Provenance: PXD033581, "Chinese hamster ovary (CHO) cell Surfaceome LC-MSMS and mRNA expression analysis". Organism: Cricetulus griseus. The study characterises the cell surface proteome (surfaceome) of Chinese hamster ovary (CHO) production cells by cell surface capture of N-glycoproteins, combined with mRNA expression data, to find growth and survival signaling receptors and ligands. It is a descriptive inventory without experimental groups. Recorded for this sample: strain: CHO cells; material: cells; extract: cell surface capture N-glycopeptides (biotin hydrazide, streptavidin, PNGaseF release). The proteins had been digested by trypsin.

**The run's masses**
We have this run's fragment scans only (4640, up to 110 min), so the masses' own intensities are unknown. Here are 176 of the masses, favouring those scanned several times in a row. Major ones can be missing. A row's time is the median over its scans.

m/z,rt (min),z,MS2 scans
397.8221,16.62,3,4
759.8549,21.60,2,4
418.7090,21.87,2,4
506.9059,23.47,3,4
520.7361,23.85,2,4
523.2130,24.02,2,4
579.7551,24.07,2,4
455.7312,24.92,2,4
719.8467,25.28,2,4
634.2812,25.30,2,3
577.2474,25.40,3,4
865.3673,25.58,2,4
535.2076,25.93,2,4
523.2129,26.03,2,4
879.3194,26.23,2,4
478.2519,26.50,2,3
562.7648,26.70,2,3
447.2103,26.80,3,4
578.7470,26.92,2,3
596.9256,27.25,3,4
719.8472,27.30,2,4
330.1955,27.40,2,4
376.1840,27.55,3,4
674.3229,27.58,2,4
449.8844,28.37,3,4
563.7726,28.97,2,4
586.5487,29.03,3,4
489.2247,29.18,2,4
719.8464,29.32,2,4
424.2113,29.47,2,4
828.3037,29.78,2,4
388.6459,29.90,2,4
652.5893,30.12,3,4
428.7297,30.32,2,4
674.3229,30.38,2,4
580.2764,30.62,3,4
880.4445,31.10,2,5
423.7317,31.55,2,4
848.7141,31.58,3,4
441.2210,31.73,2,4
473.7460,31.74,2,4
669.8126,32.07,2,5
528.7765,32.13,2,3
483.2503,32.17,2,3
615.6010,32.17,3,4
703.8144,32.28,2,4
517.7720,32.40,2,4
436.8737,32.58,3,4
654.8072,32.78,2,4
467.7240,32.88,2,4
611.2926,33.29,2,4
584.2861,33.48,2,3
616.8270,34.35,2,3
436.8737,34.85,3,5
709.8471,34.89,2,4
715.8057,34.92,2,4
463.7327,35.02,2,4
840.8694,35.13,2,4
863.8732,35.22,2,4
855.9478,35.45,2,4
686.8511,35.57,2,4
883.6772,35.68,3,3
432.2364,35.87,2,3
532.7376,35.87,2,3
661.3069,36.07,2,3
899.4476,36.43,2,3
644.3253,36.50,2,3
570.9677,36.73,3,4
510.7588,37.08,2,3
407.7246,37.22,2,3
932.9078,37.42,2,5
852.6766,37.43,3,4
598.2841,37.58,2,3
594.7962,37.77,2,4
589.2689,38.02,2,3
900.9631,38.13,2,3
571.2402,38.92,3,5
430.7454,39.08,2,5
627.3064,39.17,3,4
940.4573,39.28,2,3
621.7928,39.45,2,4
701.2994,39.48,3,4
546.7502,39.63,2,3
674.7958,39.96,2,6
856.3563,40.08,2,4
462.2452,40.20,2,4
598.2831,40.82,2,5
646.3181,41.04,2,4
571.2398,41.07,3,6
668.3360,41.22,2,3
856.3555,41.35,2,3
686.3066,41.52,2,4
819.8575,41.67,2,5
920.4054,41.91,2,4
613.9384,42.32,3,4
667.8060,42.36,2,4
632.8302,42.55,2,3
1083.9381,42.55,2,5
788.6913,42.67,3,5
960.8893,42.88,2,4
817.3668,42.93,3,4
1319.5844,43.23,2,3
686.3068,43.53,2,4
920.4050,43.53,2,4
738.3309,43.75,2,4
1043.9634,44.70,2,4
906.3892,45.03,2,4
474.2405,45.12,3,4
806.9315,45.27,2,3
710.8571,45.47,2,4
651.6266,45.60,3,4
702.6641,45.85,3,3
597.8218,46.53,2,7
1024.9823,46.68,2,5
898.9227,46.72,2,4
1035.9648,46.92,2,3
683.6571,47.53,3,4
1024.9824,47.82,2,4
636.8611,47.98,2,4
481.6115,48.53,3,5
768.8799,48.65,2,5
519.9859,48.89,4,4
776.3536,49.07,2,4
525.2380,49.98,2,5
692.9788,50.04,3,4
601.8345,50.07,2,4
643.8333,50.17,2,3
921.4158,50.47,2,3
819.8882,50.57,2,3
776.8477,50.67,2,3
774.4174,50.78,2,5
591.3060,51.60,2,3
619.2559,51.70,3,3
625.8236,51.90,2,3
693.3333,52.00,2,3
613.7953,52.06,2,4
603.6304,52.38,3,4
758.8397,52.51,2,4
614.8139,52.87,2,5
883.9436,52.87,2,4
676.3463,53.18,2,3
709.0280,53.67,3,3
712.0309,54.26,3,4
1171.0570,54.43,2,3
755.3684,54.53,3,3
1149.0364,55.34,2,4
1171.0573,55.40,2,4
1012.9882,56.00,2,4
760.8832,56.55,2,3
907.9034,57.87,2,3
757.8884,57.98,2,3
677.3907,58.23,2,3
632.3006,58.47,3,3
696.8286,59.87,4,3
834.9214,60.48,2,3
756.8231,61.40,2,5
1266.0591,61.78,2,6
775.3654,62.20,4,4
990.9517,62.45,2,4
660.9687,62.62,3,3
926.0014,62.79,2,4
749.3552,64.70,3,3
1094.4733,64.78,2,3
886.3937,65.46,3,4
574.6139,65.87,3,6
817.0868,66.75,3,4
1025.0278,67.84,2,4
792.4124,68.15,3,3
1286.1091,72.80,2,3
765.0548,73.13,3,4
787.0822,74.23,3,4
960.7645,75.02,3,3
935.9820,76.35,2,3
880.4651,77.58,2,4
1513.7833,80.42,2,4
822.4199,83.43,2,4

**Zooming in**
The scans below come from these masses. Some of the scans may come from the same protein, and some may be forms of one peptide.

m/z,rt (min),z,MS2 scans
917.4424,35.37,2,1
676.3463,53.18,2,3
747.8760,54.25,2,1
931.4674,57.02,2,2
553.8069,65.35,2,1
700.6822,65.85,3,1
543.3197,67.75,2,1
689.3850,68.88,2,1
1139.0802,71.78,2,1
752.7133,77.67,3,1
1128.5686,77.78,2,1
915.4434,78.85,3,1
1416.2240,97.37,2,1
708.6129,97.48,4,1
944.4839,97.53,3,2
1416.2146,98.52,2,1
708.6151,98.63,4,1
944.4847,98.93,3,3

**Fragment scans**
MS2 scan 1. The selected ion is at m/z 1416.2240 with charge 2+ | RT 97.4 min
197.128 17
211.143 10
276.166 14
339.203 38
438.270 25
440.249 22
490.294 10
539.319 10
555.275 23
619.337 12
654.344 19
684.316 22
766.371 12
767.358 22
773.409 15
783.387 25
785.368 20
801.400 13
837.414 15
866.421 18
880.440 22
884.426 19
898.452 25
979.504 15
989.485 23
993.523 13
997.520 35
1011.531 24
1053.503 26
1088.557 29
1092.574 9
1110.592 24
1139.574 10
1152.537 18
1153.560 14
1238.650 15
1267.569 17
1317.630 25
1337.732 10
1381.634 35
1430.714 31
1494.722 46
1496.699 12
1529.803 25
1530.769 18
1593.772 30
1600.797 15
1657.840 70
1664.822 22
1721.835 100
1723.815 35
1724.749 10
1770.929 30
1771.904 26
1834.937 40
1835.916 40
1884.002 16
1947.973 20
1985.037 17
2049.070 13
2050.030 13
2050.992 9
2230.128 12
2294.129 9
Labelled peaks: 197.128 b(2) | 211.143 int. PI | 276.166 y(2) | 339.203 int. PIQ | 438.270 b(4) | 440.249 int. PIQT | 490.294 y(4) | 539.319 b(5) | 555.275 int. PIQTN(deam) | 619.337 y(5) | 654.344 b(6) | 684.316 int. PIQTN(deam)E | 766.371 y(6) | 773.409 y(7)-CH4SO | 783.387 b(7) | 837.414 y(7) | 866.421 b(8)-H2O | 884.426 b(8) | 979.504 b(9)-H2O | 989.485 y(9)-CH4SO | 997.520 b(9) | 1053.503 y(9) | 1088.557 y(10)-CH4SO | 1092.574 b(10)-H2O | 1110.592 b(10) | 1152.537 y(10) | 1238.650 b(12) | 1267.569 y(11) | 1317.630 y(12)-CH4SO | 1337.732 b(13) | 1381.634 y(12) | 1430.714 y(13)-CH4SO | 1494.722 y(13) | 1593.772 y(14) | 1657.840 y(16)-CH4SO | 1664.822 y(15) | 1721.835 y(16) | 1770.929 y(17)-CH4SO | 1834.937 y(17) | 1884.002 y(18)-CH4SO | 1947.973 y(18) | 2049.070 y(19)
Best candidate: VPIQTN(deam)ETLLGAVINN(deam)VSEAM(ox)ETLTR
Posterior probability: 95%
Close rivals: none close
Protein: Amino acid transporter (GLAST, B0YIF5)

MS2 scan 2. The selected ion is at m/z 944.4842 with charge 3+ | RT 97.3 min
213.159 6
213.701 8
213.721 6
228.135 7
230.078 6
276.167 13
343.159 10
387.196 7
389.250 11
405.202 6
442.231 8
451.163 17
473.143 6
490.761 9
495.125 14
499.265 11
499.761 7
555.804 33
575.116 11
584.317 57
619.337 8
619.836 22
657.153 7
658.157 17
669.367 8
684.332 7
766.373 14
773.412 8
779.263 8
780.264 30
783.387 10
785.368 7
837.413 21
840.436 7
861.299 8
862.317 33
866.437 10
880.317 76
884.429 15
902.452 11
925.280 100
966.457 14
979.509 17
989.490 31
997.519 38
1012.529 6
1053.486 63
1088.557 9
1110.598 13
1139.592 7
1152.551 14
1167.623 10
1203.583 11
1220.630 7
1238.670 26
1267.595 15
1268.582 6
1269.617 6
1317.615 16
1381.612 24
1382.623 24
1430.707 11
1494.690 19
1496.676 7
Same neutral mass as scan 1, in a different charge state and at about the same time. The peaks in common include that scan's y(5), y(6), y(7), y(9), y(10), y(11), y(12) and y(13).
Labelled peaks: 228.135 int. GAV | 276.167 y(2) | 343.159 int. INN(deam) | 389.250 y(3) | 442.231 int. VINN(deam) | 619.337 y(5) | 766.373 y(6) | 773.412 y(7)-CH4SO | 783.387 b(7) | 837.413 y(7) | 866.437 b(8)-H2O | 884.429 b(8) | 902.452 y(8)-CH4SO | 966.457 y(8) | 979.509 b(9)-H2O | 989.490 y(9)-CH4SO | 997.519 b(9) | 1053.486 y(9) | 1088.557 y(10)-CH4SO | 1110.598 b(10) | 1152.551 y(10) | 1167.623 b(11) | 1203.583 y(11)-CH4SO | 1220.630 b(12)-H2O | 1238.670 b(12) | 1267.595 y(11) | 1381.612 y(12) | 1382.623 y(12) isotope | 1430.707 y(13)-CH4SO | 1494.690 y(13)
Best candidate: VPIQTN(deam)ETLLGAVINN(deam)VSEAM(ox)ETLTR
Posterior probability: 85%
Close rivals: VPIQTN(deam)ETLLGAVIN(deam)NVSEAM(ox)ETLTR 10%
The site of the modification is ambiguous.
Protein: Amino acid transporter (GLAST, B0YIF5)

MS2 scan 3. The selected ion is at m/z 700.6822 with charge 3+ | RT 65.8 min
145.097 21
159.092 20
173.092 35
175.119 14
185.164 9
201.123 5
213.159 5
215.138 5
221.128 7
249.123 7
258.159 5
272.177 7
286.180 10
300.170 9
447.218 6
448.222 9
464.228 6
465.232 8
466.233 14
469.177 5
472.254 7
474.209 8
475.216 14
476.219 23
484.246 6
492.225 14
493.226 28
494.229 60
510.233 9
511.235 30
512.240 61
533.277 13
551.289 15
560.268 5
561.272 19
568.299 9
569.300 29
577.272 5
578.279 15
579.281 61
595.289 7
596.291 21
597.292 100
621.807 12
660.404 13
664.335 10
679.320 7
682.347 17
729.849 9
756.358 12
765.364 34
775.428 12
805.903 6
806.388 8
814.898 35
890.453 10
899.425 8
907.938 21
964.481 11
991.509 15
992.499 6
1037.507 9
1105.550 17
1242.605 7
Labelled peaks: 145.097 a(2) | 159.092 imm. W | 173.092 b(2) | 175.119 y(1) | 272.177 int. LW-CO | 286.180 b(3) | 300.170 int. LW | 472.254 b(4) | 621.807 y(11) 2+ | 660.404 y(6) | 679.320 y(12) 2+ | 729.849 y(13) 2+ | 756.358 y(14)-H2O 2+ | 765.364 y(14) 2+ | 775.428 y(7) | 806.388 y(15)-NH3 2+ | 814.898 y(15) 2+ | 890.453 y(8) | 899.425 y(16)-NH3 2+ | 907.938 y(16) 2+ | 964.481 y(17) 2+ | 991.509 y(9) | 1105.550 y(10) | 1242.605 y(11)
Best candidate: TALWVATDHNTDN(deam)TSAILR
Posterior probability: 99%
Close rivals: none close
Protein: procollagen galactosyltransferase (Colgalt1, A0A9J7HA85)

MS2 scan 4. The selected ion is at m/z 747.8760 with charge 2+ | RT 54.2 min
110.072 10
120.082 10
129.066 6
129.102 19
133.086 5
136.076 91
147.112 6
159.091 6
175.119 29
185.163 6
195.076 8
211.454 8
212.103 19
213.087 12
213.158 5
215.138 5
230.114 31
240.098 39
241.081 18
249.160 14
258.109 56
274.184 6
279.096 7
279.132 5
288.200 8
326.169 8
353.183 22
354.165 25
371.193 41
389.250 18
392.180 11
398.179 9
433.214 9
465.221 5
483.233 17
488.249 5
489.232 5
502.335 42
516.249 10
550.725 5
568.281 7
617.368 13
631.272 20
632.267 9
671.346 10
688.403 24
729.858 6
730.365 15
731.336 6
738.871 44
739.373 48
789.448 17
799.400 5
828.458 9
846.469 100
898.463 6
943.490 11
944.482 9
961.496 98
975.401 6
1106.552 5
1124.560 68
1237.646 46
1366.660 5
Labelled peaks: 136.076 imm. Y | 175.119 y(1) | 215.138 int. IT | 230.114 a(2) | 240.098 b(2)-H2O | 241.081 b(2)-NH3 | 258.109 b(2) | 279.096 int. YN(deam) | 288.200 y(2) | 353.183 b(3)-H2O | 354.165 b(3)-NH3 | 371.193 b(3) | 389.250 y(3) | 392.180 int. LYN(deam) | 502.335 y(4) | 516.249 b(4)-H2O | 617.368 y(5) | 631.272 b(5)-H2O | 688.403 y(6) | 738.871 prec-H2O 2+ | 739.373 prec-H2O 2+ isotope | 789.448 y(7) | 828.458 y(8)-H2O | 846.469 y(8) | 943.490 y(9)-H2O | 961.496 y(9) | 975.401 b(9)-H2O | 1106.552 y(10)-H2O | 1124.560 y(10) | 1237.646 y(11)
Best candidate: QELYN(deam)GTADITLR
Posterior probability: 99%
Close rivals: none close
Protein: Piezo-type mechanosensitive ion channel component 1 isoform X2 (Piezo1, A0A9J7FS38)

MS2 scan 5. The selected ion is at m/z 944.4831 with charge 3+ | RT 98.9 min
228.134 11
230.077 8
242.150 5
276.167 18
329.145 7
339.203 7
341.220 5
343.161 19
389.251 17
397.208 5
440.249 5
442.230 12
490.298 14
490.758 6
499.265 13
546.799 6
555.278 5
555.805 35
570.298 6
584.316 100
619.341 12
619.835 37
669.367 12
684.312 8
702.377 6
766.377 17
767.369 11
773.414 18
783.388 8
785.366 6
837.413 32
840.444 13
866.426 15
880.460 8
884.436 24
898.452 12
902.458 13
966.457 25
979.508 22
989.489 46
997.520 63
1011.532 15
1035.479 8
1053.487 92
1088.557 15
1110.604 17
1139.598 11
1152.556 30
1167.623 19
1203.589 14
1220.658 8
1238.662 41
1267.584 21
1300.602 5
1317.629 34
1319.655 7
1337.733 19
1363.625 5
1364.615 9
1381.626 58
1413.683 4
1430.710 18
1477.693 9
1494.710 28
The same precursor as scan 2, but 2 min later. Recurring here: scan 2's y(6), y(7), y(8), y(9), y(10), y(11), y(12) and y(13).
Labelled peaks: 228.134 int. IN | 230.077 int. NN(deam) | 242.150 int. IQ | 276.167 y(2) | 329.145 int. NN(deam)V | 339.203 int. PIQ | 341.220 int. LGAV | 343.161 int. INN(deam) | 389.251 y(3) | 440.249 int. PIQT | 442.230 int. VINN(deam) | 490.298 y(4) | 555.278 int. PIQTN(deam) | 619.341 y(5) | 702.377 y(6)-CH4SO | 766.377 y(6) | 773.414 y(7)-CH4SO | 783.388 b(7) | 837.413 y(7) | 866.426 b(8)-H2O | 884.436 b(8) | 902.458 y(8)-CH4SO | 966.457 y(8) | 979.508 b(9)-H2O | 989.489 y(9)-CH4SO | 997.520 b(9) | 1035.479 y(9)-H2O | 1053.487 y(9) | 1088.557 y(10)-CH4SO | 1110.604 b(10) | 1152.556 y(10) | 1167.623 b(11) | 1203.589 y(11)-CH4SO | 1220.658 b(12)-H2O | 1238.662 b(12) | 1267.584 y(11) | 1317.629 y(12)-CH4SO | 1337.733 b(13) | 1363.625 y(12)-H2O | 1381.626 y(12) | 1430.710 y(13)-CH4SO | 1477.693 y(13)-NH3 | 1494.710 y(13)
Best candidate: VPIQTN(deam)ETLLGAVINN(deam)VSEAM(ox)ETLTR
Posterior probability: 80%
Close rivals: none of these 20%
Protein: Amino acid transporter (GLAST, B0YIF5), if the peptide is right

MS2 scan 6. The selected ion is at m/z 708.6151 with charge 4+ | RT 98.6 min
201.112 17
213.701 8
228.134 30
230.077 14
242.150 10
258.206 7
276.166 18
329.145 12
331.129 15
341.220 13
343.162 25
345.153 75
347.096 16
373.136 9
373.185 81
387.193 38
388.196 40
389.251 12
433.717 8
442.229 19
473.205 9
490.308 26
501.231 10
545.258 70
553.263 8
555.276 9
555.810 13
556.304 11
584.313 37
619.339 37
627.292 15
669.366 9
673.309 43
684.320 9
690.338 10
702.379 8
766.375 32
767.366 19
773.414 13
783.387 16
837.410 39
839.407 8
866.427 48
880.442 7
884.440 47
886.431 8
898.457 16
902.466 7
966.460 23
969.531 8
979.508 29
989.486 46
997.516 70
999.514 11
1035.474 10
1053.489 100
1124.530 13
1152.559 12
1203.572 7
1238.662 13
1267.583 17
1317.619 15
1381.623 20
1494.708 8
The same neutral mass as scan 2, at another charge. Recurring here: scan 2's y(6), y(7), y(8), y(9), y(10), y(11), y(12) and y(13).
Labelled peaks: 228.134 int. GAV | 242.150 int. LGA | 276.166 y(2) | 329.145 int. NN(deam)V | 341.220 int. LGAV | 343.162 int. INN(deam) | 389.251 y(3) | 442.229 int. VINN(deam) | 555.276 int. PIQTN(deam) | 619.339 y(5) | 684.320 int. PIQTN(deam)E | 702.379 y(6)-CH4SO | 766.375 y(6) | 773.414 y(7)-CH4SO | 783.387 b(7) | 837.410 y(7) | 866.427 b(8)-H2O | 884.440 b(8) | 966.460 y(8) | 969.531 a(9) | 979.508 b(9)-H2O | 989.486 y(9)-CH4SO | 997.516 b(9) | 1035.474 y(9)-H2O | 1053.489 y(9) | 1152.559 y(10) | 1238.662 b(12) | 1267.583 y(11) | 1317.619 y(12)-CH4SO | 1381.623 y(12) | 1494.708 y(13)
Best candidate: VPIQTN(deam)ETLLGAVINN(deam)VSEAM(ox)ETLTR
Posterior probability: 80%
Close rivals: VPIQTN(deam)ETLLGAVIN(deam)NVSEAM(ox)ETLTR 10%
The site of the modification is ambiguous.
Protein: Amino acid transporter (GLAST, B0YIF5)

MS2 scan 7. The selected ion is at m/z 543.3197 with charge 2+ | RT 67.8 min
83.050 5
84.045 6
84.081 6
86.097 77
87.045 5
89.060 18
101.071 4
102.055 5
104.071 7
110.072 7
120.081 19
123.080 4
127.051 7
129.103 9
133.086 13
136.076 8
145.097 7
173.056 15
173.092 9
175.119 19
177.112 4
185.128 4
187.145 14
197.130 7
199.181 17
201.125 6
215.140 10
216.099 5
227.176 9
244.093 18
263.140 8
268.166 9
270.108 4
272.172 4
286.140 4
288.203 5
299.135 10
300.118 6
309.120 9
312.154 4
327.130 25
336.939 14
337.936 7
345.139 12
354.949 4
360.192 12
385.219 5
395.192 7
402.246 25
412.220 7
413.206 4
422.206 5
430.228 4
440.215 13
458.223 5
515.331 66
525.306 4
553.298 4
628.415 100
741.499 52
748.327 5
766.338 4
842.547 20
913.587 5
Labelled peaks: 86.097 imm. L/I | 145.097 int. AT-CO | 173.056 b(2) | 173.092 int. AT | 175.119 y(1) | 187.145 int. TL-CO | 197.130 int. TL-H2O | 199.181 int. LL-CO | 215.140 int. TL | 216.099 a(3) | 227.176 int. LL | 244.093 b(3) | 288.203 y(2) | 327.130 b(4)-H2O | 345.139 b(4) | 385.219 y(3)-NH3 | 402.246 y(3) | 430.228 a(5) | 440.215 b(5)-H2O | 458.223 b(5) | 515.331 y(4) | 553.298 b(6)-H2O | 628.415 y(5) | 741.499 y(6) | 842.547 y(7) | 913.587 y(8)
Best candidate: GN(deam)ATLLLNLR
Posterior probability: 98%
Close rivals: none close
Protein: Glycerophosphodiester phosphodiesterase domain-containing protein 5 isoform X3 (LOC100774747, A0A9J7FN73)

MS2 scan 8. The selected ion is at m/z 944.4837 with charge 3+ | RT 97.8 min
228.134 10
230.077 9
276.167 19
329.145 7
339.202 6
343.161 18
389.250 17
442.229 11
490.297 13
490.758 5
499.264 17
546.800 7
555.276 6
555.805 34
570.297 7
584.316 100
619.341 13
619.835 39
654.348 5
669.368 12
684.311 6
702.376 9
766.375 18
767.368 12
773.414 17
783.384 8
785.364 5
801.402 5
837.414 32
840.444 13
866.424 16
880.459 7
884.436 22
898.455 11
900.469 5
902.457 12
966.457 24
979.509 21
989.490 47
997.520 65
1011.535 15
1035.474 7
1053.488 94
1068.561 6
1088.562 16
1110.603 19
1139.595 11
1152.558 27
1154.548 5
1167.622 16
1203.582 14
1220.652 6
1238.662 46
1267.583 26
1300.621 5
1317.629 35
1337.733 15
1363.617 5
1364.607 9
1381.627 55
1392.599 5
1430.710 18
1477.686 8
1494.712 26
Same precursor as scan 2. Shared peaks include that scan's y(6), y(7), y(8), y(9), y(10), y(11), y(12) and y(13).
Labelled peaks: 228.134 int. IN | 230.077 int. NN(deam) | 276.167 y(2) | 329.145 int. NN(deam)V | 339.202 int. PIQ | 343.161 int. INN(deam) | 389.250 y(3) | 442.229 int. VINN(deam) | 490.297 y(4) | 555.276 int. PIQTN(deam) | 619.341 y(5) | 654.348 b(6) | 702.376 y(6)-CH4SO | 766.375 y(6) | 773.414 y(7)-CH4SO | 783.384 b(7) | 837.414 y(7) | 866.424 b(8)-H2O | 884.436 b(8) | 902.457 y(8)-CH4SO | 966.457 y(8) | 979.509 b(9)-H2O | 989.490 y(9)-CH4SO | 997.520 b(9) | 1035.474 y(9)-H2O | 1053.488 y(9) | 1088.562 y(10)-CH4SO | 1110.603 b(10) | 1152.558 y(10) | 1167.622 b(11) | 1203.582 y(11)-CH4SO | 1220.652 b(12)-H2O | 1238.662 b(12) | 1267.583 y(11) | 1317.629 y(12)-CH4SO | 1337.733 b(13) | 1363.617 y(12)-H2O | 1364.607 y(12)-NH3 | 1381.627 y(12) | 1430.710 y(13)-CH4SO | 1477.686 y(13)-NH3 | 1494.712 y(13)
Best candidate: VPIQTN(deam)ETLLGAVINN(deam)VSEAM(ox)ETLTR
Posterior probability: 80%
Close rivals: PVIQTN(deam)ETLLGAVINN(deam)VSEAM(ox)ETLTR 5%; none of these 15%
Two adjacent residues could be the other way round.
Protein: Amino acid transporter (GLAST, B0YIF5), if the peptide is right

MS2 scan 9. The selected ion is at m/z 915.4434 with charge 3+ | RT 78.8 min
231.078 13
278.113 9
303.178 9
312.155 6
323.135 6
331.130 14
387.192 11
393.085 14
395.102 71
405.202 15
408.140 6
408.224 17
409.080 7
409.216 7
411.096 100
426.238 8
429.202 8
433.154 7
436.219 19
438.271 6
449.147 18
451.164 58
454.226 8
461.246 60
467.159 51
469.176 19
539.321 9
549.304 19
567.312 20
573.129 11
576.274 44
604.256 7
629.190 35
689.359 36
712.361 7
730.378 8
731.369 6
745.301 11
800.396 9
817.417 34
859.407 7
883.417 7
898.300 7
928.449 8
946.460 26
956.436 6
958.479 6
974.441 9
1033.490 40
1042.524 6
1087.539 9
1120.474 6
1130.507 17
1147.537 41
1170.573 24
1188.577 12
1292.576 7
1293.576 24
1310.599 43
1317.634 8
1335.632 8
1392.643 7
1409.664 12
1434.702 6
Labelled peaks: 278.113 int. YN | 303.178 y(2) | 323.135 b(4)-H2O | 408.140 int. YEN(deam) | 409.216 y(7) 2+ | 426.238 a(5) | 436.219 b(5)-H2O | 454.226 b(5) | 461.246 y(4) | 539.321 a(6) | 549.304 b(6)-H2O | 567.312 b(6) | 576.274 y(5) | 689.359 y(6) | 712.361 b(7)-H2O | 730.378 b(7) | 800.396 y(7)-NH3 | 817.417 y(7) | 928.449 y(8)-H2O | 946.460 y(8) | 956.436 b(9)-H2O | 974.441 b(9) | 1033.490 y(9) | 1087.539 b(10) | 1130.507 y(10)-NH3 | 1147.537 y(10) | 1170.573 b(11)-H2O | 1188.577 b(11) | 1292.576 y(11)-H2O | 1293.576 y(11)-NH3 | 1310.599 y(11) | 1317.634 b(12)-H2O | 1335.632 b(12) | 1392.643 y(12)-NH3 | 1409.664 y(12) | 1434.702 b(13)
Best candidate: EGGPLLYEN(deam)ITFVYNSEQLN(deam)GTQR
Posterior probability: 98%
Close rivals: none close
Protein: procollagen-proline 3-dioxygenase (P3h2, A0A8C2MV81)

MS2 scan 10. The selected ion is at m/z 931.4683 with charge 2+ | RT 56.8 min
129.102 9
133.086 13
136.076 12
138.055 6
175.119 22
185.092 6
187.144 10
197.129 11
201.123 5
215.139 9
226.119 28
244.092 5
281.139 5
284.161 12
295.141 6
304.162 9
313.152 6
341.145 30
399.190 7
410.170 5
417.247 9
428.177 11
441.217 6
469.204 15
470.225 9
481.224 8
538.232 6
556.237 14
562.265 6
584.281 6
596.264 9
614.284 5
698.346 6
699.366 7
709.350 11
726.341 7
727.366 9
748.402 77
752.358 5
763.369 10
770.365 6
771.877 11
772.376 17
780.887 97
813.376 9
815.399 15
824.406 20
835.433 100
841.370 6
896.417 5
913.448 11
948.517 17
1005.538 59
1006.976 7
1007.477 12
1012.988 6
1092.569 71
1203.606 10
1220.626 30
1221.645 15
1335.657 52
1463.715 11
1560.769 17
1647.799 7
Labelled peaks: 175.119 y(1) | 185.092 int. SP | 187.144 a(2) | 197.129 b(2)-H2O | 201.123 int. IS | 215.139 b(2) | 226.119 int. PQ | 244.092 int. QN(deam) | 284.161 b(3)-H2O | 295.141 int. SPQ-H2O | 304.162 y(2) | 313.152 int. SPQ | 341.145 int. PQN(deam) | 417.247 y(3) | 428.177 int. SPQN(deam) | 469.204 int. PQN(deam)Q | 556.237 int. PQN(deam)QS | 748.402 y(6) | 752.358 b(7)-H2O | 770.365 b(7) | 771.877 y(14)-H2O 2+ | 772.376 y(14)-NH3 2+ | 780.887 y(14) 2+ | 815.399 y(15)-H2O 2+ | 824.406 y(15) 2+ | 835.433 y(7) | 896.417 b(9)-H2O | 948.517 y(8) | 1005.538 y(9) | 1092.569 y(10) | 1203.606 y(11)-NH3 | 1220.626 y(11) | 1335.657 y(12) | 1463.715 y(13) | 1560.769 y(14) | 1647.799 y(15)
Best candidate: ITSPQN(deam)QSGISPSFLER
Posterior probability: 99%
Close rivals: none close
Protein: Protein HEG homolog 1 (Heg1, A0A9J7FY25)

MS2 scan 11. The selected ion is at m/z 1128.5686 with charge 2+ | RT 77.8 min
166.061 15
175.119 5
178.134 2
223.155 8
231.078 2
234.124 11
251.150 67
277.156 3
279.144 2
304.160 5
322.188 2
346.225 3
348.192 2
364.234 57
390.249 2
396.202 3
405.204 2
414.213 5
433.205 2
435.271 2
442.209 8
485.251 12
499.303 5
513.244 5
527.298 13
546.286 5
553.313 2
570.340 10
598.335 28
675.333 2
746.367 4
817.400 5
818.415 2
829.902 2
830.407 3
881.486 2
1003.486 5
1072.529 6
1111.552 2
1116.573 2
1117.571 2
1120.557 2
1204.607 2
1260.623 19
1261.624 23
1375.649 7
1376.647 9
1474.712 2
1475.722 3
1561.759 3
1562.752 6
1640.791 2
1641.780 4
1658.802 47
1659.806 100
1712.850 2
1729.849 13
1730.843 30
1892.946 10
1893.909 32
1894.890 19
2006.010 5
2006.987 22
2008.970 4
Labelled peaks: 175.119 y(1) | 223.155 a(2) | 251.150 b(2) | 277.156 int. LY | 304.160 y(2) | 346.225 b(3)-H2O | 348.192 int. LYA | 364.234 b(3) | 414.213 int. HLY | 433.205 y(3) | 485.251 int. HLYA | 499.303 a(4) | 527.298 b(4) | 546.286 y(4) | 570.340 a(5) | 598.335 b(5) | 675.333 y(5) | 746.367 y(6) | 817.400 y(7) | 829.902 y(15) 2+ | 830.407 y(15) 2+ isotope | 881.486 b(8) | 1003.486 y(8) | 1116.573 y(9) | 1117.571 y(9) isotope | 1260.623 y(11) | 1261.624 y(11) isotope | 1375.649 y(12) | 1376.647 y(12) isotope | 1474.712 y(13) | 1475.722 y(13) isotope | 1561.759 y(14) | 1640.791 y(15)-H2O | 1641.780 y(15)-NH3 | 1658.802 y(15) | 1729.849 y(16) | 2006.010 y(18)
Best candidate: IHLYAPSVN(deam)GSLWAAEIEER
Posterior probability: 98%
Close rivals: none close
Protein: Transmembrane protein 237 isoform X2 (Tmem237, A0A9J7F7X1)

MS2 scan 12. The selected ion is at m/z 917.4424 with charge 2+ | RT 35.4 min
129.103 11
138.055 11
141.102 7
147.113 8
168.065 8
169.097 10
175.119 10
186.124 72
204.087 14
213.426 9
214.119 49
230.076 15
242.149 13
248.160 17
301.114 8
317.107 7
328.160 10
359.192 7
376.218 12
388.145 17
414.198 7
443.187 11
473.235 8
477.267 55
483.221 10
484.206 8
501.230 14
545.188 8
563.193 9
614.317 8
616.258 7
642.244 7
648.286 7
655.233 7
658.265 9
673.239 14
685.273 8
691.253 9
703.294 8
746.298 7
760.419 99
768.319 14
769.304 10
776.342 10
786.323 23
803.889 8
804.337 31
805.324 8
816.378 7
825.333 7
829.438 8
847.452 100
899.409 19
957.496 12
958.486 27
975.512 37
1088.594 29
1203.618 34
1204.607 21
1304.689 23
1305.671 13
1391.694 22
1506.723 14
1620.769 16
Labelled peaks: 129.103 y(1)-H2O | 147.113 y(1) | 186.124 a(2) | 214.119 b(2) | 230.076 int. NN(deam) | 242.149 int. LQ | 248.160 y(2) | 317.107 int. NN(deam)S | 328.160 b(3) | 359.192 y(3)-NH3 | 376.218 y(3) | 443.187 b(4) | 477.267 y(4) | 614.317 int. PSVTQT | 746.298 b(7) | 760.419 y(7) | 829.438 y(8)-H2O | 847.452 y(8) | 957.496 y(9)-H2O | 958.486 y(9)-NH3 | 975.512 y(9) | 1088.594 y(10) | 1203.618 y(11) | 1391.694 y(13) | 1506.723 y(14) | 1620.769 y(15)
Best candidate: NVNN(deam)STDLQSPSVTQTK
Posterior probability: 99%
Close rivals: none close
Protein: Protein HEG homolog 1 (Heg1, A0A9J7FY25)

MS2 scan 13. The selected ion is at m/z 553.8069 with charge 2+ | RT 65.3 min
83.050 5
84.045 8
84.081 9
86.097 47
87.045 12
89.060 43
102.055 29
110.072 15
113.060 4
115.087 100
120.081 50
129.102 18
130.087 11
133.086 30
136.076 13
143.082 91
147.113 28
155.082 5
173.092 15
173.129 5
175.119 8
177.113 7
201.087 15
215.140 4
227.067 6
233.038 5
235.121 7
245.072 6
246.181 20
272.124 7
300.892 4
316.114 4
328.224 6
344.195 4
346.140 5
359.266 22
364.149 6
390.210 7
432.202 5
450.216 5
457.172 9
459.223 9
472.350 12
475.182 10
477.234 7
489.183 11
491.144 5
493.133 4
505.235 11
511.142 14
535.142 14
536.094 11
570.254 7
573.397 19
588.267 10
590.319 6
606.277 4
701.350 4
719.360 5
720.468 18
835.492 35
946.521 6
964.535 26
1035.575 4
Labelled peaks: 84.045 imm. E-H2O | 84.081 imm. K-NH3 | 86.097 imm. L/I | 102.055 imm. E | 115.087 a(2) | 120.081 imm. F | 129.102 y(1)-H2O | 130.087 y(1)-NH3 | 143.082 b(2) | 147.113 y(1) | 173.092 int. AE-CO | 201.087 int. AE | 215.140 int. TL | 246.181 y(2) | 272.124 b(3) | 316.114 int. AEN(deam) | 328.224 int. TLL | 346.140 int. N(deam)FT-H2O | 359.266 y(3) | 364.149 int. N(deam)FT | 472.350 y(4) | 477.234 int. N(deam)FTL | 573.397 y(5) | 720.468 y(6) | 835.492 y(7) | 946.521 y(8)-H2O | 964.535 y(8) | 1035.575 y(9)
Best candidate: AAEN(deam)FTLLVK
Posterior probability: 99%
Close rivals: none close
Protein: P2X purinoceptor (LOC100752103, A0A8C2MXJ8)

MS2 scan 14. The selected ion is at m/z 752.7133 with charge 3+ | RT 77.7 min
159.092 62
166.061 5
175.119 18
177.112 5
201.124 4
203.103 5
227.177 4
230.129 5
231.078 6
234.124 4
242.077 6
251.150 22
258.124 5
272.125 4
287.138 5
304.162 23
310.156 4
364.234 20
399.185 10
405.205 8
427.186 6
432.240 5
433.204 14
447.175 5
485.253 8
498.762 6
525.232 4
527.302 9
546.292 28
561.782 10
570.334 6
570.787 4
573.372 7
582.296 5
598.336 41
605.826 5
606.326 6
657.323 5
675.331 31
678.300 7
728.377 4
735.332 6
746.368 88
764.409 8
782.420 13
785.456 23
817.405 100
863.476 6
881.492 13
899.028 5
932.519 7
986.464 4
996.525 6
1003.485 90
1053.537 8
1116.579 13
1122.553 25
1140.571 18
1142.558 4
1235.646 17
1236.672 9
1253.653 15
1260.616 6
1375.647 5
Same neutral mass as scan 11, at another charge and at about the same time. The peaks in common include that scan's y(4), y(5), y(6), y(7), y(8), y(9), y(11) and y(12).
Labelled peaks: 159.092 imm. W | 175.119 y(1) | 201.124 int. SL | 230.129 int. WA-CO | 251.150 b(2) | 258.124 int. WA | 272.125 int. VN(deam)G | 287.138 y(2)-NH3 | 304.162 y(2) | 364.234 b(3) | 399.185 int. PSVN(deam) | 432.240 b(8)-H2O 2+ | 433.204 y(3) | 485.253 int. HLYA | 498.762 b(9) 2+ | 527.302 b(4) | 546.292 y(4) | 561.782 b(11)-H2O 2+ | 570.787 b(11) 2+ | 598.336 b(5) | 657.323 y(5)-H2O | 675.331 y(5) | 746.368 y(6) | 764.409 b(7)-H2O | 782.420 b(7) | 817.405 y(7) | 863.476 b(8)-H2O | 881.492 b(8) | 986.464 y(8)-NH3 | 996.525 b(9) | 1003.485 y(8) | 1053.537 b(10) | 1116.579 y(9) | 1122.553 b(11)-H2O | 1140.571 b(11) | 1235.646 b(12)-H2O | 1253.653 b(12) | 1260.616 y(11) | 1375.647 y(12)
Best candidate: IHLYAPSVN(deam)GSLWAAEIEER
Posterior probability: 99%
Close rivals: none close
Protein: Transmembrane protein 237 isoform X2 (Tmem237, A0A9J7F7X1)

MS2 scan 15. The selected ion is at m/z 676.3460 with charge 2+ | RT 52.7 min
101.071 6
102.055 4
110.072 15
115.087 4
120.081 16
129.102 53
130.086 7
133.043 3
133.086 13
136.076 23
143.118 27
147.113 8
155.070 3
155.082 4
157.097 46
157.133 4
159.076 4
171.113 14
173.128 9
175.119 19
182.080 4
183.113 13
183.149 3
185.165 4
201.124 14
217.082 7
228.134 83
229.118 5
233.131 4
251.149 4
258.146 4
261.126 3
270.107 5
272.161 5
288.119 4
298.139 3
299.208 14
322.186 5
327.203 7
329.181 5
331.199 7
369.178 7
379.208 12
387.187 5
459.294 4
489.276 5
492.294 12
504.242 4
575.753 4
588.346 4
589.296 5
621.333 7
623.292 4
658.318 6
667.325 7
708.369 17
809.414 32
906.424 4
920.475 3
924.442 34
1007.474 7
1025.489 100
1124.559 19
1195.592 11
Labelled peaks: 102.055 imm. E | 120.081 imm. F | 129.102 a(2) | 143.118 int. VA-CO | 157.097 b(2) | 171.113 int. VA | 173.128 int. VT-CO | 175.119 y(1) | 183.113 int. VT-H2O | 201.124 int. VT | 217.082 int. TN(deam) | 228.134 b(3) | 272.161 int. AVT | 299.208 a(4) | 322.186 y(2) | 327.203 b(4) | 379.208 y(3) | 387.187 int. AVTN(deam) | 492.294 y(4) | 504.242 y(9)-H2O 2+ | 589.296 y(11)-H2O 2+ | 621.333 y(5) | 708.369 y(6) | 809.414 y(7) | 906.424 y(8)-H2O | 924.442 y(8) | 1007.474 y(9)-H2O | 1025.489 y(9) | 1124.559 y(10) | 1195.592 y(11)
Best candidate: GVAVTN(deam)TSELGFR
Posterior probability: 99%
Close rivals: none close
Protein: P2X purinoceptor (LOC100752103, A0A8C2MXJ8)

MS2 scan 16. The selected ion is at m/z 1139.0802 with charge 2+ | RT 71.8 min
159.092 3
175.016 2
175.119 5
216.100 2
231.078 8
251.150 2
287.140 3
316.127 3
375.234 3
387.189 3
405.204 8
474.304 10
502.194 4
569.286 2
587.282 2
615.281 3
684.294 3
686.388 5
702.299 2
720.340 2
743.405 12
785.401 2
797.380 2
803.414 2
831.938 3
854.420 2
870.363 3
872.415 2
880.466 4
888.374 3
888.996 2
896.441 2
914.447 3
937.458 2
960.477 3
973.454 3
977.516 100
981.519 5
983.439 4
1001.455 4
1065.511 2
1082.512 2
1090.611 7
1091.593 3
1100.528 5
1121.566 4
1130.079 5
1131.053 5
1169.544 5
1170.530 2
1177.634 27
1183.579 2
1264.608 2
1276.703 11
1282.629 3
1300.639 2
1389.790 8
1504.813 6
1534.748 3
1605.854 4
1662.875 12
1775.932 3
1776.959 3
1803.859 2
Labelled peaks: 159.092 imm. W | 175.119 y(1) | 316.127 b(2) | 375.234 y(3) | 387.189 int. LGTD | 474.304 y(4) | 502.194 b(4) | 587.282 a(5) | 615.281 b(5) | 686.388 y(6) | 743.405 y(7) | 831.938 y(16) 2+ | 870.363 b(8)-H2O | 880.466 y(8) | 888.374 b(8) | 960.477 y(9)-NH3 | 977.516 y(9) | 981.519 y(19) 2+ | 983.439 b(9)-H2O | 1001.455 b(9) | 1082.512 b(10)-H2O | 1090.611 y(10) | 1100.528 b(10) | 1130.079 prec-H2O 2+ | 1169.544 b(11)-H2O | 1177.634 y(11) | 1276.703 y(12) | 1282.629 b(12)-H2O | 1300.639 b(12) | 1389.790 y(13) | 1504.813 y(14) | 1534.748 b(14) | 1605.854 y(15) | 1662.875 y(16) | 1803.859 b(17)
Best candidate: WEGELGTDLVSIPHGPN(deam)VTVR
Posterior probability: 98%
Close rivals: none close
Protein: Beta-secretase 1 (Bace1, G3IAK4)

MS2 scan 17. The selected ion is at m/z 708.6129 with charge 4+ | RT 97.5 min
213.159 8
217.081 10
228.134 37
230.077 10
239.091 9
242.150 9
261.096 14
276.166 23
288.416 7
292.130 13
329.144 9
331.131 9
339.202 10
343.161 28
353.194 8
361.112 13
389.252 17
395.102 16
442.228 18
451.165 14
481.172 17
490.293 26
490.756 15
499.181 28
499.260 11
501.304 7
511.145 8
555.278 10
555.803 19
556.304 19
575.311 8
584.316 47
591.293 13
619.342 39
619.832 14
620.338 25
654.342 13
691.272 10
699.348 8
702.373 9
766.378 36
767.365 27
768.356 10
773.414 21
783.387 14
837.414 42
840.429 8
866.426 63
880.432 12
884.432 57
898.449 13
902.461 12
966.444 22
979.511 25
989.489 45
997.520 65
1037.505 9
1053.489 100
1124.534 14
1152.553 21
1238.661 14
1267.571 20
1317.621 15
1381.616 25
Same neutral mass as scan 2, in a different charge state and at about the same time. Recurring here: that scan's y(5), y(6), y(7), y(8), y(9), y(10), y(11) and y(12).
Labelled peaks: 213.159 int. VI | 217.081 int. TN(deam) | 228.134 int. IN | 230.077 int. NN(deam) | 242.150 int. IQ | 276.166 y(2) | 329.144 int. NN(deam)V | 339.202 int. PIQ | 343.161 int. INN(deam) | 389.252 y(3) | 442.228 int. VINN(deam) | 490.293 y(4) | 555.278 int. PIQTN(deam) | 619.342 y(5) | 654.342 b(6) | 702.373 y(6)-CH4SO | 766.378 y(6) | 773.414 y(7)-CH4SO | 783.387 b(7) | 837.414 y(7) | 866.426 b(8)-H2O | 884.432 b(8) | 902.461 y(8)-CH4SO | 966.444 y(8) | 979.511 b(9)-H2O | 989.489 y(9)-CH4SO | 997.520 b(9) | 1053.489 y(9) | 1152.553 y(10) | 1238.661 b(12) | 1267.571 y(11) | 1317.621 y(12)-CH4SO | 1381.616 y(12)
Best candidate: VPIQTN(deam)ETLLGAVINN(deam)VSEAM(ox)ETLTR
Posterior probability: 70%
Close rivals: VPIQTN(deam)ETLLGAVIN(deam)NVSEAM(ox)ETLTR 25%
The site of the modification is ambiguous.
Protein: Amino acid transporter (GLAST, B0YIF5)

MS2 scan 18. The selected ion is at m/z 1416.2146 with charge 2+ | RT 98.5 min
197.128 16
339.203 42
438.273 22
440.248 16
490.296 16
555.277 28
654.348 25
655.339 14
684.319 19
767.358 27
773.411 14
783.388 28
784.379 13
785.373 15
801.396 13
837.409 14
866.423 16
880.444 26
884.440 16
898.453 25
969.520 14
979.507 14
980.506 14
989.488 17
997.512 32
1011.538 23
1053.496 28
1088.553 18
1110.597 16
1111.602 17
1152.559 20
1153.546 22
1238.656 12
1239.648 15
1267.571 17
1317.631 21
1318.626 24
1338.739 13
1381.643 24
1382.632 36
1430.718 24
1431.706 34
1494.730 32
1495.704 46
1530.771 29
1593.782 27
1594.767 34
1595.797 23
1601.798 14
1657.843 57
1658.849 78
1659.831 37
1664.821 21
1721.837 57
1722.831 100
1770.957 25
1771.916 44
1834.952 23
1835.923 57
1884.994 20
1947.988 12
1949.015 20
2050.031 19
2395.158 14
Same neutral mass as scan 2, at another charge. The peaks in common include that scan's b(8), b(9), b(10), b(12), y(7), y(9), y(10) and y(11).
Labelled peaks: 197.128 b(2) | 339.203 int. PIQ | 438.273 b(4) | 440.248 int. PIQT | 490.296 y(4) | 555.277 int. PIQTN(deam) | 654.348 b(6) | 684.319 int. PIQTN(deam)E | 773.411 y(7)-CH4SO | 783.388 b(7) | 837.409 y(7) | 866.423 b(8)-H2O | 884.440 b(8) | 969.520 a(9) | 979.507 b(9)-H2O | 980.506 b(9)-NH3 | 989.488 y(9)-CH4SO | 997.512 b(9) | 1053.496 y(9) | 1088.553 y(10)-CH4SO | 1110.597 b(10) | 1111.602 b(10) isotope | 1152.559 y(10) | 1238.656 b(12) | 1267.571 y(11) | 1317.631 y(12)-CH4SO | 1318.626 y(12)-CH4SO isotope | 1381.643 y(12) | 1430.718 y(13)-CH4SO | 1494.730 y(13) | 1593.782 y(14) | 1657.843 y(16)-CH4SO | 1658.849 y(16)-CH4SO isotope | 1664.821 y(15) | 1721.837 y(16) | 1722.831 y(16) isotope | 1834.952 y(17) | 1947.988 y(18)
Best candidate: VPIQTN(deam)ETLLGAVINN(deam)VSEAM(ox)ETLTR
Posterior probability: 95%
Close rivals: none close
Protein: Amino acid transporter (GLAST, B0YIF5)

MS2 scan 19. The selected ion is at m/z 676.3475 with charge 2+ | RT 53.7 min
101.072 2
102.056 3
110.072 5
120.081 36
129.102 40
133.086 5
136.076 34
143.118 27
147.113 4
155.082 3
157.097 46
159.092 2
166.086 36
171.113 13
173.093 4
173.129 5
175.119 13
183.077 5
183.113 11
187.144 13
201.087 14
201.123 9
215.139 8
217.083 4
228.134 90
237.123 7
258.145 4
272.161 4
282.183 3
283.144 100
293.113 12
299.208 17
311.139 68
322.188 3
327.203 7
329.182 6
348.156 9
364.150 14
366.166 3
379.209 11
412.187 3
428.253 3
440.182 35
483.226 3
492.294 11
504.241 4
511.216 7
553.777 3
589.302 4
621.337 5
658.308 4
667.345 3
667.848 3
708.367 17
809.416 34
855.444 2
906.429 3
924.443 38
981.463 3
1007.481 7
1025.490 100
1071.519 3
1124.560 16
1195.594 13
Same precursor as scan 15. Recurring here: scan 15's y(4), y(5), y(6), y(7), y(8), y(9), y(10) and y(11).
Labelled peaks: 102.056 imm. E | 120.081 imm. F | 129.102 a(2) | 143.118 int. VA-CO | 157.097 b(2) | 171.113 int. VA | 173.129 int. VT-CO | 175.119 y(1) | 183.113 int. VT-H2O | 201.123 int. VT | 217.083 int. TN(deam) | 228.134 b(3) | 272.161 int. AVT | 299.208 a(4) | 322.188 y(2) | 327.203 b(4) | 379.209 y(3) | 428.253 b(5) | 492.294 y(4) | 504.241 y(9)-H2O 2+ | 553.777 y(10)-H2O 2+ | 589.302 y(11)-H2O 2+ | 621.337 y(5) | 667.345 prec-H2O 2+ | 667.848 prec-H2O 2+ isotope | 708.367 y(6) | 809.416 y(7) | 906.429 y(8)-H2O | 924.443 y(8) | 1007.481 y(9)-H2O | 1025.490 y(9) | 1124.560 y(10) | 1195.594 y(11)
Best candidate: GVAVTN(deam)TSELGFR
Posterior probability: 99%
Close rivals: none close
Protein: P2X purinoceptor (LOC100752103, A0A8C2MXJ8)

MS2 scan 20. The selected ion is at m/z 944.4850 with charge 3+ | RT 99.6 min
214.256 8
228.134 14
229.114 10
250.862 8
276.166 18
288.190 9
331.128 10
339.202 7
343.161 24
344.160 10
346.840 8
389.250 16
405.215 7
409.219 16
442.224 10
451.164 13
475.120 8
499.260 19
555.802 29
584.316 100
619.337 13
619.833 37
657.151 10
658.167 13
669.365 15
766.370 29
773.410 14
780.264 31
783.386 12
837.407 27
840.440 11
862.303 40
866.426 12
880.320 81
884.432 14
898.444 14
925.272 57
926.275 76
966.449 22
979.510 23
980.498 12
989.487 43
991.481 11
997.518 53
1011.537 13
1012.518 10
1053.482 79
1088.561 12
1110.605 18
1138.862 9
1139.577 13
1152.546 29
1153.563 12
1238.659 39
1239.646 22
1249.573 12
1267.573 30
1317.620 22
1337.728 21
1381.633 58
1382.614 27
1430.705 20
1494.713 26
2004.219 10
The same neutral mass as scan 1, in a different charge state, but 2 min later. The peaks in common include scan 1's y(5), y(6), y(7), y(9), y(10), y(11), y(12) and y(13).
Labelled peaks: 228.134 int. GAV | 276.166 y(2) | 339.202 int. PIQ | 343.161 int. INN(deam) | 389.250 y(3) | 619.337 y(5) | 766.370 y(6) | 773.410 y(7)-CH4SO | 783.386 b(7) | 837.407 y(7) | 866.426 b(8)-H2O | 884.432 b(8) | 966.449 y(8) | 979.510 b(9)-H2O | 980.498 b(9)-NH3 | 989.487 y(9)-CH4SO | 997.518 b(9) | 1053.482 y(9) | 1088.561 y(10)-CH4SO | 1110.605 b(10) | 1152.546 y(10) | 1238.659 b(12) | 1249.573 y(11)-H2O | 1267.573 y(11) | 1317.620 y(12)-CH4SO | 1337.728 b(13) | 1381.633 y(12) | 1430.705 y(13)-CH4SO | 1494.713 y(13)
Best candidate: VPIQTN(deam)ETLLGAVINN(deam)VSEAM(ox)ETLTR
Posterior probability: 85%
Close rivals: VPIQTN(deam)ETLLGAVIN(deam)NVSEAM(ox)ETLTR 5%
The site of the modification is ambiguous.
Protein: Amino acid transporter (GLAST, B0YIF5)

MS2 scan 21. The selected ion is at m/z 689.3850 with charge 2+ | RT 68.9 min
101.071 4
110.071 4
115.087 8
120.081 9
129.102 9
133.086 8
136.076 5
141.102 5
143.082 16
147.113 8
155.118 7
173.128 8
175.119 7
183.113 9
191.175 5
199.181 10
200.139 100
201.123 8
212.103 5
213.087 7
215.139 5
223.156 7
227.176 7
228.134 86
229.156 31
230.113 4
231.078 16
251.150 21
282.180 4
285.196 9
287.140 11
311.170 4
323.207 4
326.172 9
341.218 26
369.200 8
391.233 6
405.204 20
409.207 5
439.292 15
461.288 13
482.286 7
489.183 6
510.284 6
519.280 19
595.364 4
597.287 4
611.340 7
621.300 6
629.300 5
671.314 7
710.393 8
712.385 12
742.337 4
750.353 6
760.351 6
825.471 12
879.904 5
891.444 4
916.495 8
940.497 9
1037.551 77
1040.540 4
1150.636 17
Labelled peaks: 129.102 y(1)-H2O | 136.076 imm. Y | 147.113 y(1) | 199.181 int. IL-CO | 200.139 a(2) | 213.087 int. PN(deam) | 215.139 int. IT | 227.176 int. IL | 228.134 b(2) | 323.207 b(3)-H2O | 326.172 int. LPN(deam) | 341.218 b(3) | 519.280 y(9) 2+ | 611.340 y(5) | 712.385 y(6) | 825.471 y(7) | 940.497 y(8) | 1037.551 y(9) | 1150.636 y(10)
Best candidate: NILPN(deam)ITTSYLK
Posterior probability: 99%
Close rivals: none close
Protein: P2X purinoceptor (LOC100752103, A0A8C2MXJ8)

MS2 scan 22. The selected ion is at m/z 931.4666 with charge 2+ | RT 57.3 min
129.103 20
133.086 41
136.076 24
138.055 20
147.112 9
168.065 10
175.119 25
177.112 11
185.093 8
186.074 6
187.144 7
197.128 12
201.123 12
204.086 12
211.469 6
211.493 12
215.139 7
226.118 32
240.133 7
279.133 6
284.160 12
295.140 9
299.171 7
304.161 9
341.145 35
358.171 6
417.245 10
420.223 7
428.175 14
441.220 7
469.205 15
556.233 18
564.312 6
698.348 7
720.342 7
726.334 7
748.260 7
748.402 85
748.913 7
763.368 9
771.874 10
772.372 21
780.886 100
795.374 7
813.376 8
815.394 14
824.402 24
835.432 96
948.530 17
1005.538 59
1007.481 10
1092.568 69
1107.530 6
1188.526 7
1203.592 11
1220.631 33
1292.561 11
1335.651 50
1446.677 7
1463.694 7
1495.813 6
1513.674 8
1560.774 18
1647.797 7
The same precursor as scan 10. Shared peaks include that scan's y(9), y(10), y(11), y(12), y(14), y(14) 2+, y(15) and y(15) 2+.
Labelled peaks: 175.119 y(1) | 185.093 int. SP | 187.144 a(2) | 197.128 b(2)-H2O | 201.123 int. IS | 215.139 b(2) | 226.118 int. PQ | 284.160 b(3)-H2O | 304.161 y(2) | 341.145 int. PQN(deam) | 417.245 y(3) | 428.175 int. SPQN(deam) | 469.205 int. PQN(deam)Q | 556.233 int. PQN(deam)QS | 564.312 y(4) | 748.402 y(6) | 771.874 y(14)-H2O 2+ | 772.372 y(14)-NH3 2+ | 780.886 y(14) 2+ | 815.394 y(15)-H2O 2+ | 824.402 y(15) 2+ | 835.432 y(7) | 1005.538 y(9) | 1092.568 y(10) | 1203.592 y(11)-NH3 | 1220.631 y(11) | 1335.651 y(12) | 1446.677 y(13)-NH3 | 1560.774 y(14) | 1647.797 y(15)
Best candidate: ITSPQN(deam)QSGISPSFLER
Posterior probability: 99%
Close rivals: none close
Protein: Protein HEG homolog 1 (Heg1, A0A9J7FY25)

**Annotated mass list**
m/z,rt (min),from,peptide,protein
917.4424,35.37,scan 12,NVNN(deam)STDLQSPSVTQTK,Heg1
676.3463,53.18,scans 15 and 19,GVAVTN(deam)TSELGFR,P2X purinoceptor (A0A8C2MXJ8)
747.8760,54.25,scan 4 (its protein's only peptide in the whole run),QELYN(deam)GTADITLR,Piezo1 (rests on one peptide)
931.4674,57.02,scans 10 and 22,ITSPQN(deam)QSGISPSFLER,Heg1
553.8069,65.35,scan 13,AAEN(deam)FTLLVK,P2X purinoceptor (A0A8C2MXJ8)
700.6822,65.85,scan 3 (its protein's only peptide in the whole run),TALWVATDHNTDN(deam)TSAILR,Colgalt1 (rests on one peptide)
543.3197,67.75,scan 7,GN(deam)ATLLLNLR,Glycerophosphodiester phosphodiesterase domain-containing protein 5 isoform X3 (A0A9J7FN73)
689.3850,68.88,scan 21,NILPN(deam)ITTSYLK,P2X purinoceptor (A0A8C2MXJ8)
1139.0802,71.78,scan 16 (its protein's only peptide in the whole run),WEGELGTDLVSIPHGPN(deam)VTVR,Bace1 (rests on one peptide)
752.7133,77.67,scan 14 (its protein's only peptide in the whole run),IHLYAPSVN(deam)GSLWAAEIEER,Tmem237 (rests on one peptide)
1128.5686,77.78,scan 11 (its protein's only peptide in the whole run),IHLYAPSVN(deam)GSLWAAEIEER,Tmem237 (rests on one peptide)
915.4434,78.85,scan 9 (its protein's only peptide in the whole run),EGGPLLYEN(deam)ITFVYNSEQLN(deam)GTQR,P3h2 (rests on one peptide)
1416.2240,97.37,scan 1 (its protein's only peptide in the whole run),VPIQTN(deam)ETLLGAVINN(deam)VSEAM(ox)ETLTR,GLAST (rests on one peptide)
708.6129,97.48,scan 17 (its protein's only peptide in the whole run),VPIQTN(deam)ETLLGAVINN(deam)VSEAM(ox)ETLTR (site uncertain),GLAST (rests on one peptide)
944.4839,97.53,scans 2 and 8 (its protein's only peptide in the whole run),VPIQTN(deam)ETLLGAVINN(deam)VSEAM(ox)ETLTR (site uncertain),GLAST (rests on one peptide)
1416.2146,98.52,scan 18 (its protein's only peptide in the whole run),VPIQTN(deam)ETLLGAVINN(deam)VSEAM(ox)ETLTR,GLAST (rests on one peptide)
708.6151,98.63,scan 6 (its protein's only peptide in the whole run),VPIQTN(deam)ETLLGAVINN(deam)VSEAM(ox)ETLTR (site uncertain),GLAST (rests on one peptide)
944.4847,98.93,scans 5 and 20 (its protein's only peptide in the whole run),VPIQTN(deam)ETLLGAVINN(deam)VSEAM(ox)ETLTR (site uncertain),GLAST (rests on one peptide)

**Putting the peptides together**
- Scans 10, 12 and 22: 2 peptides of Protein HEG homolog 1 (Heg1, A0A9J7FY25). These scans cover residues 195-211 and 284-300 of its 1415 residues.
- Scans 13, 15, 19 and 21: 3 peptides of P2X purinoceptor (LOC100752103, A0A8C2MXJ8). These scans cover residues 70-82, 181-190 and 204-215 of its 388 residues.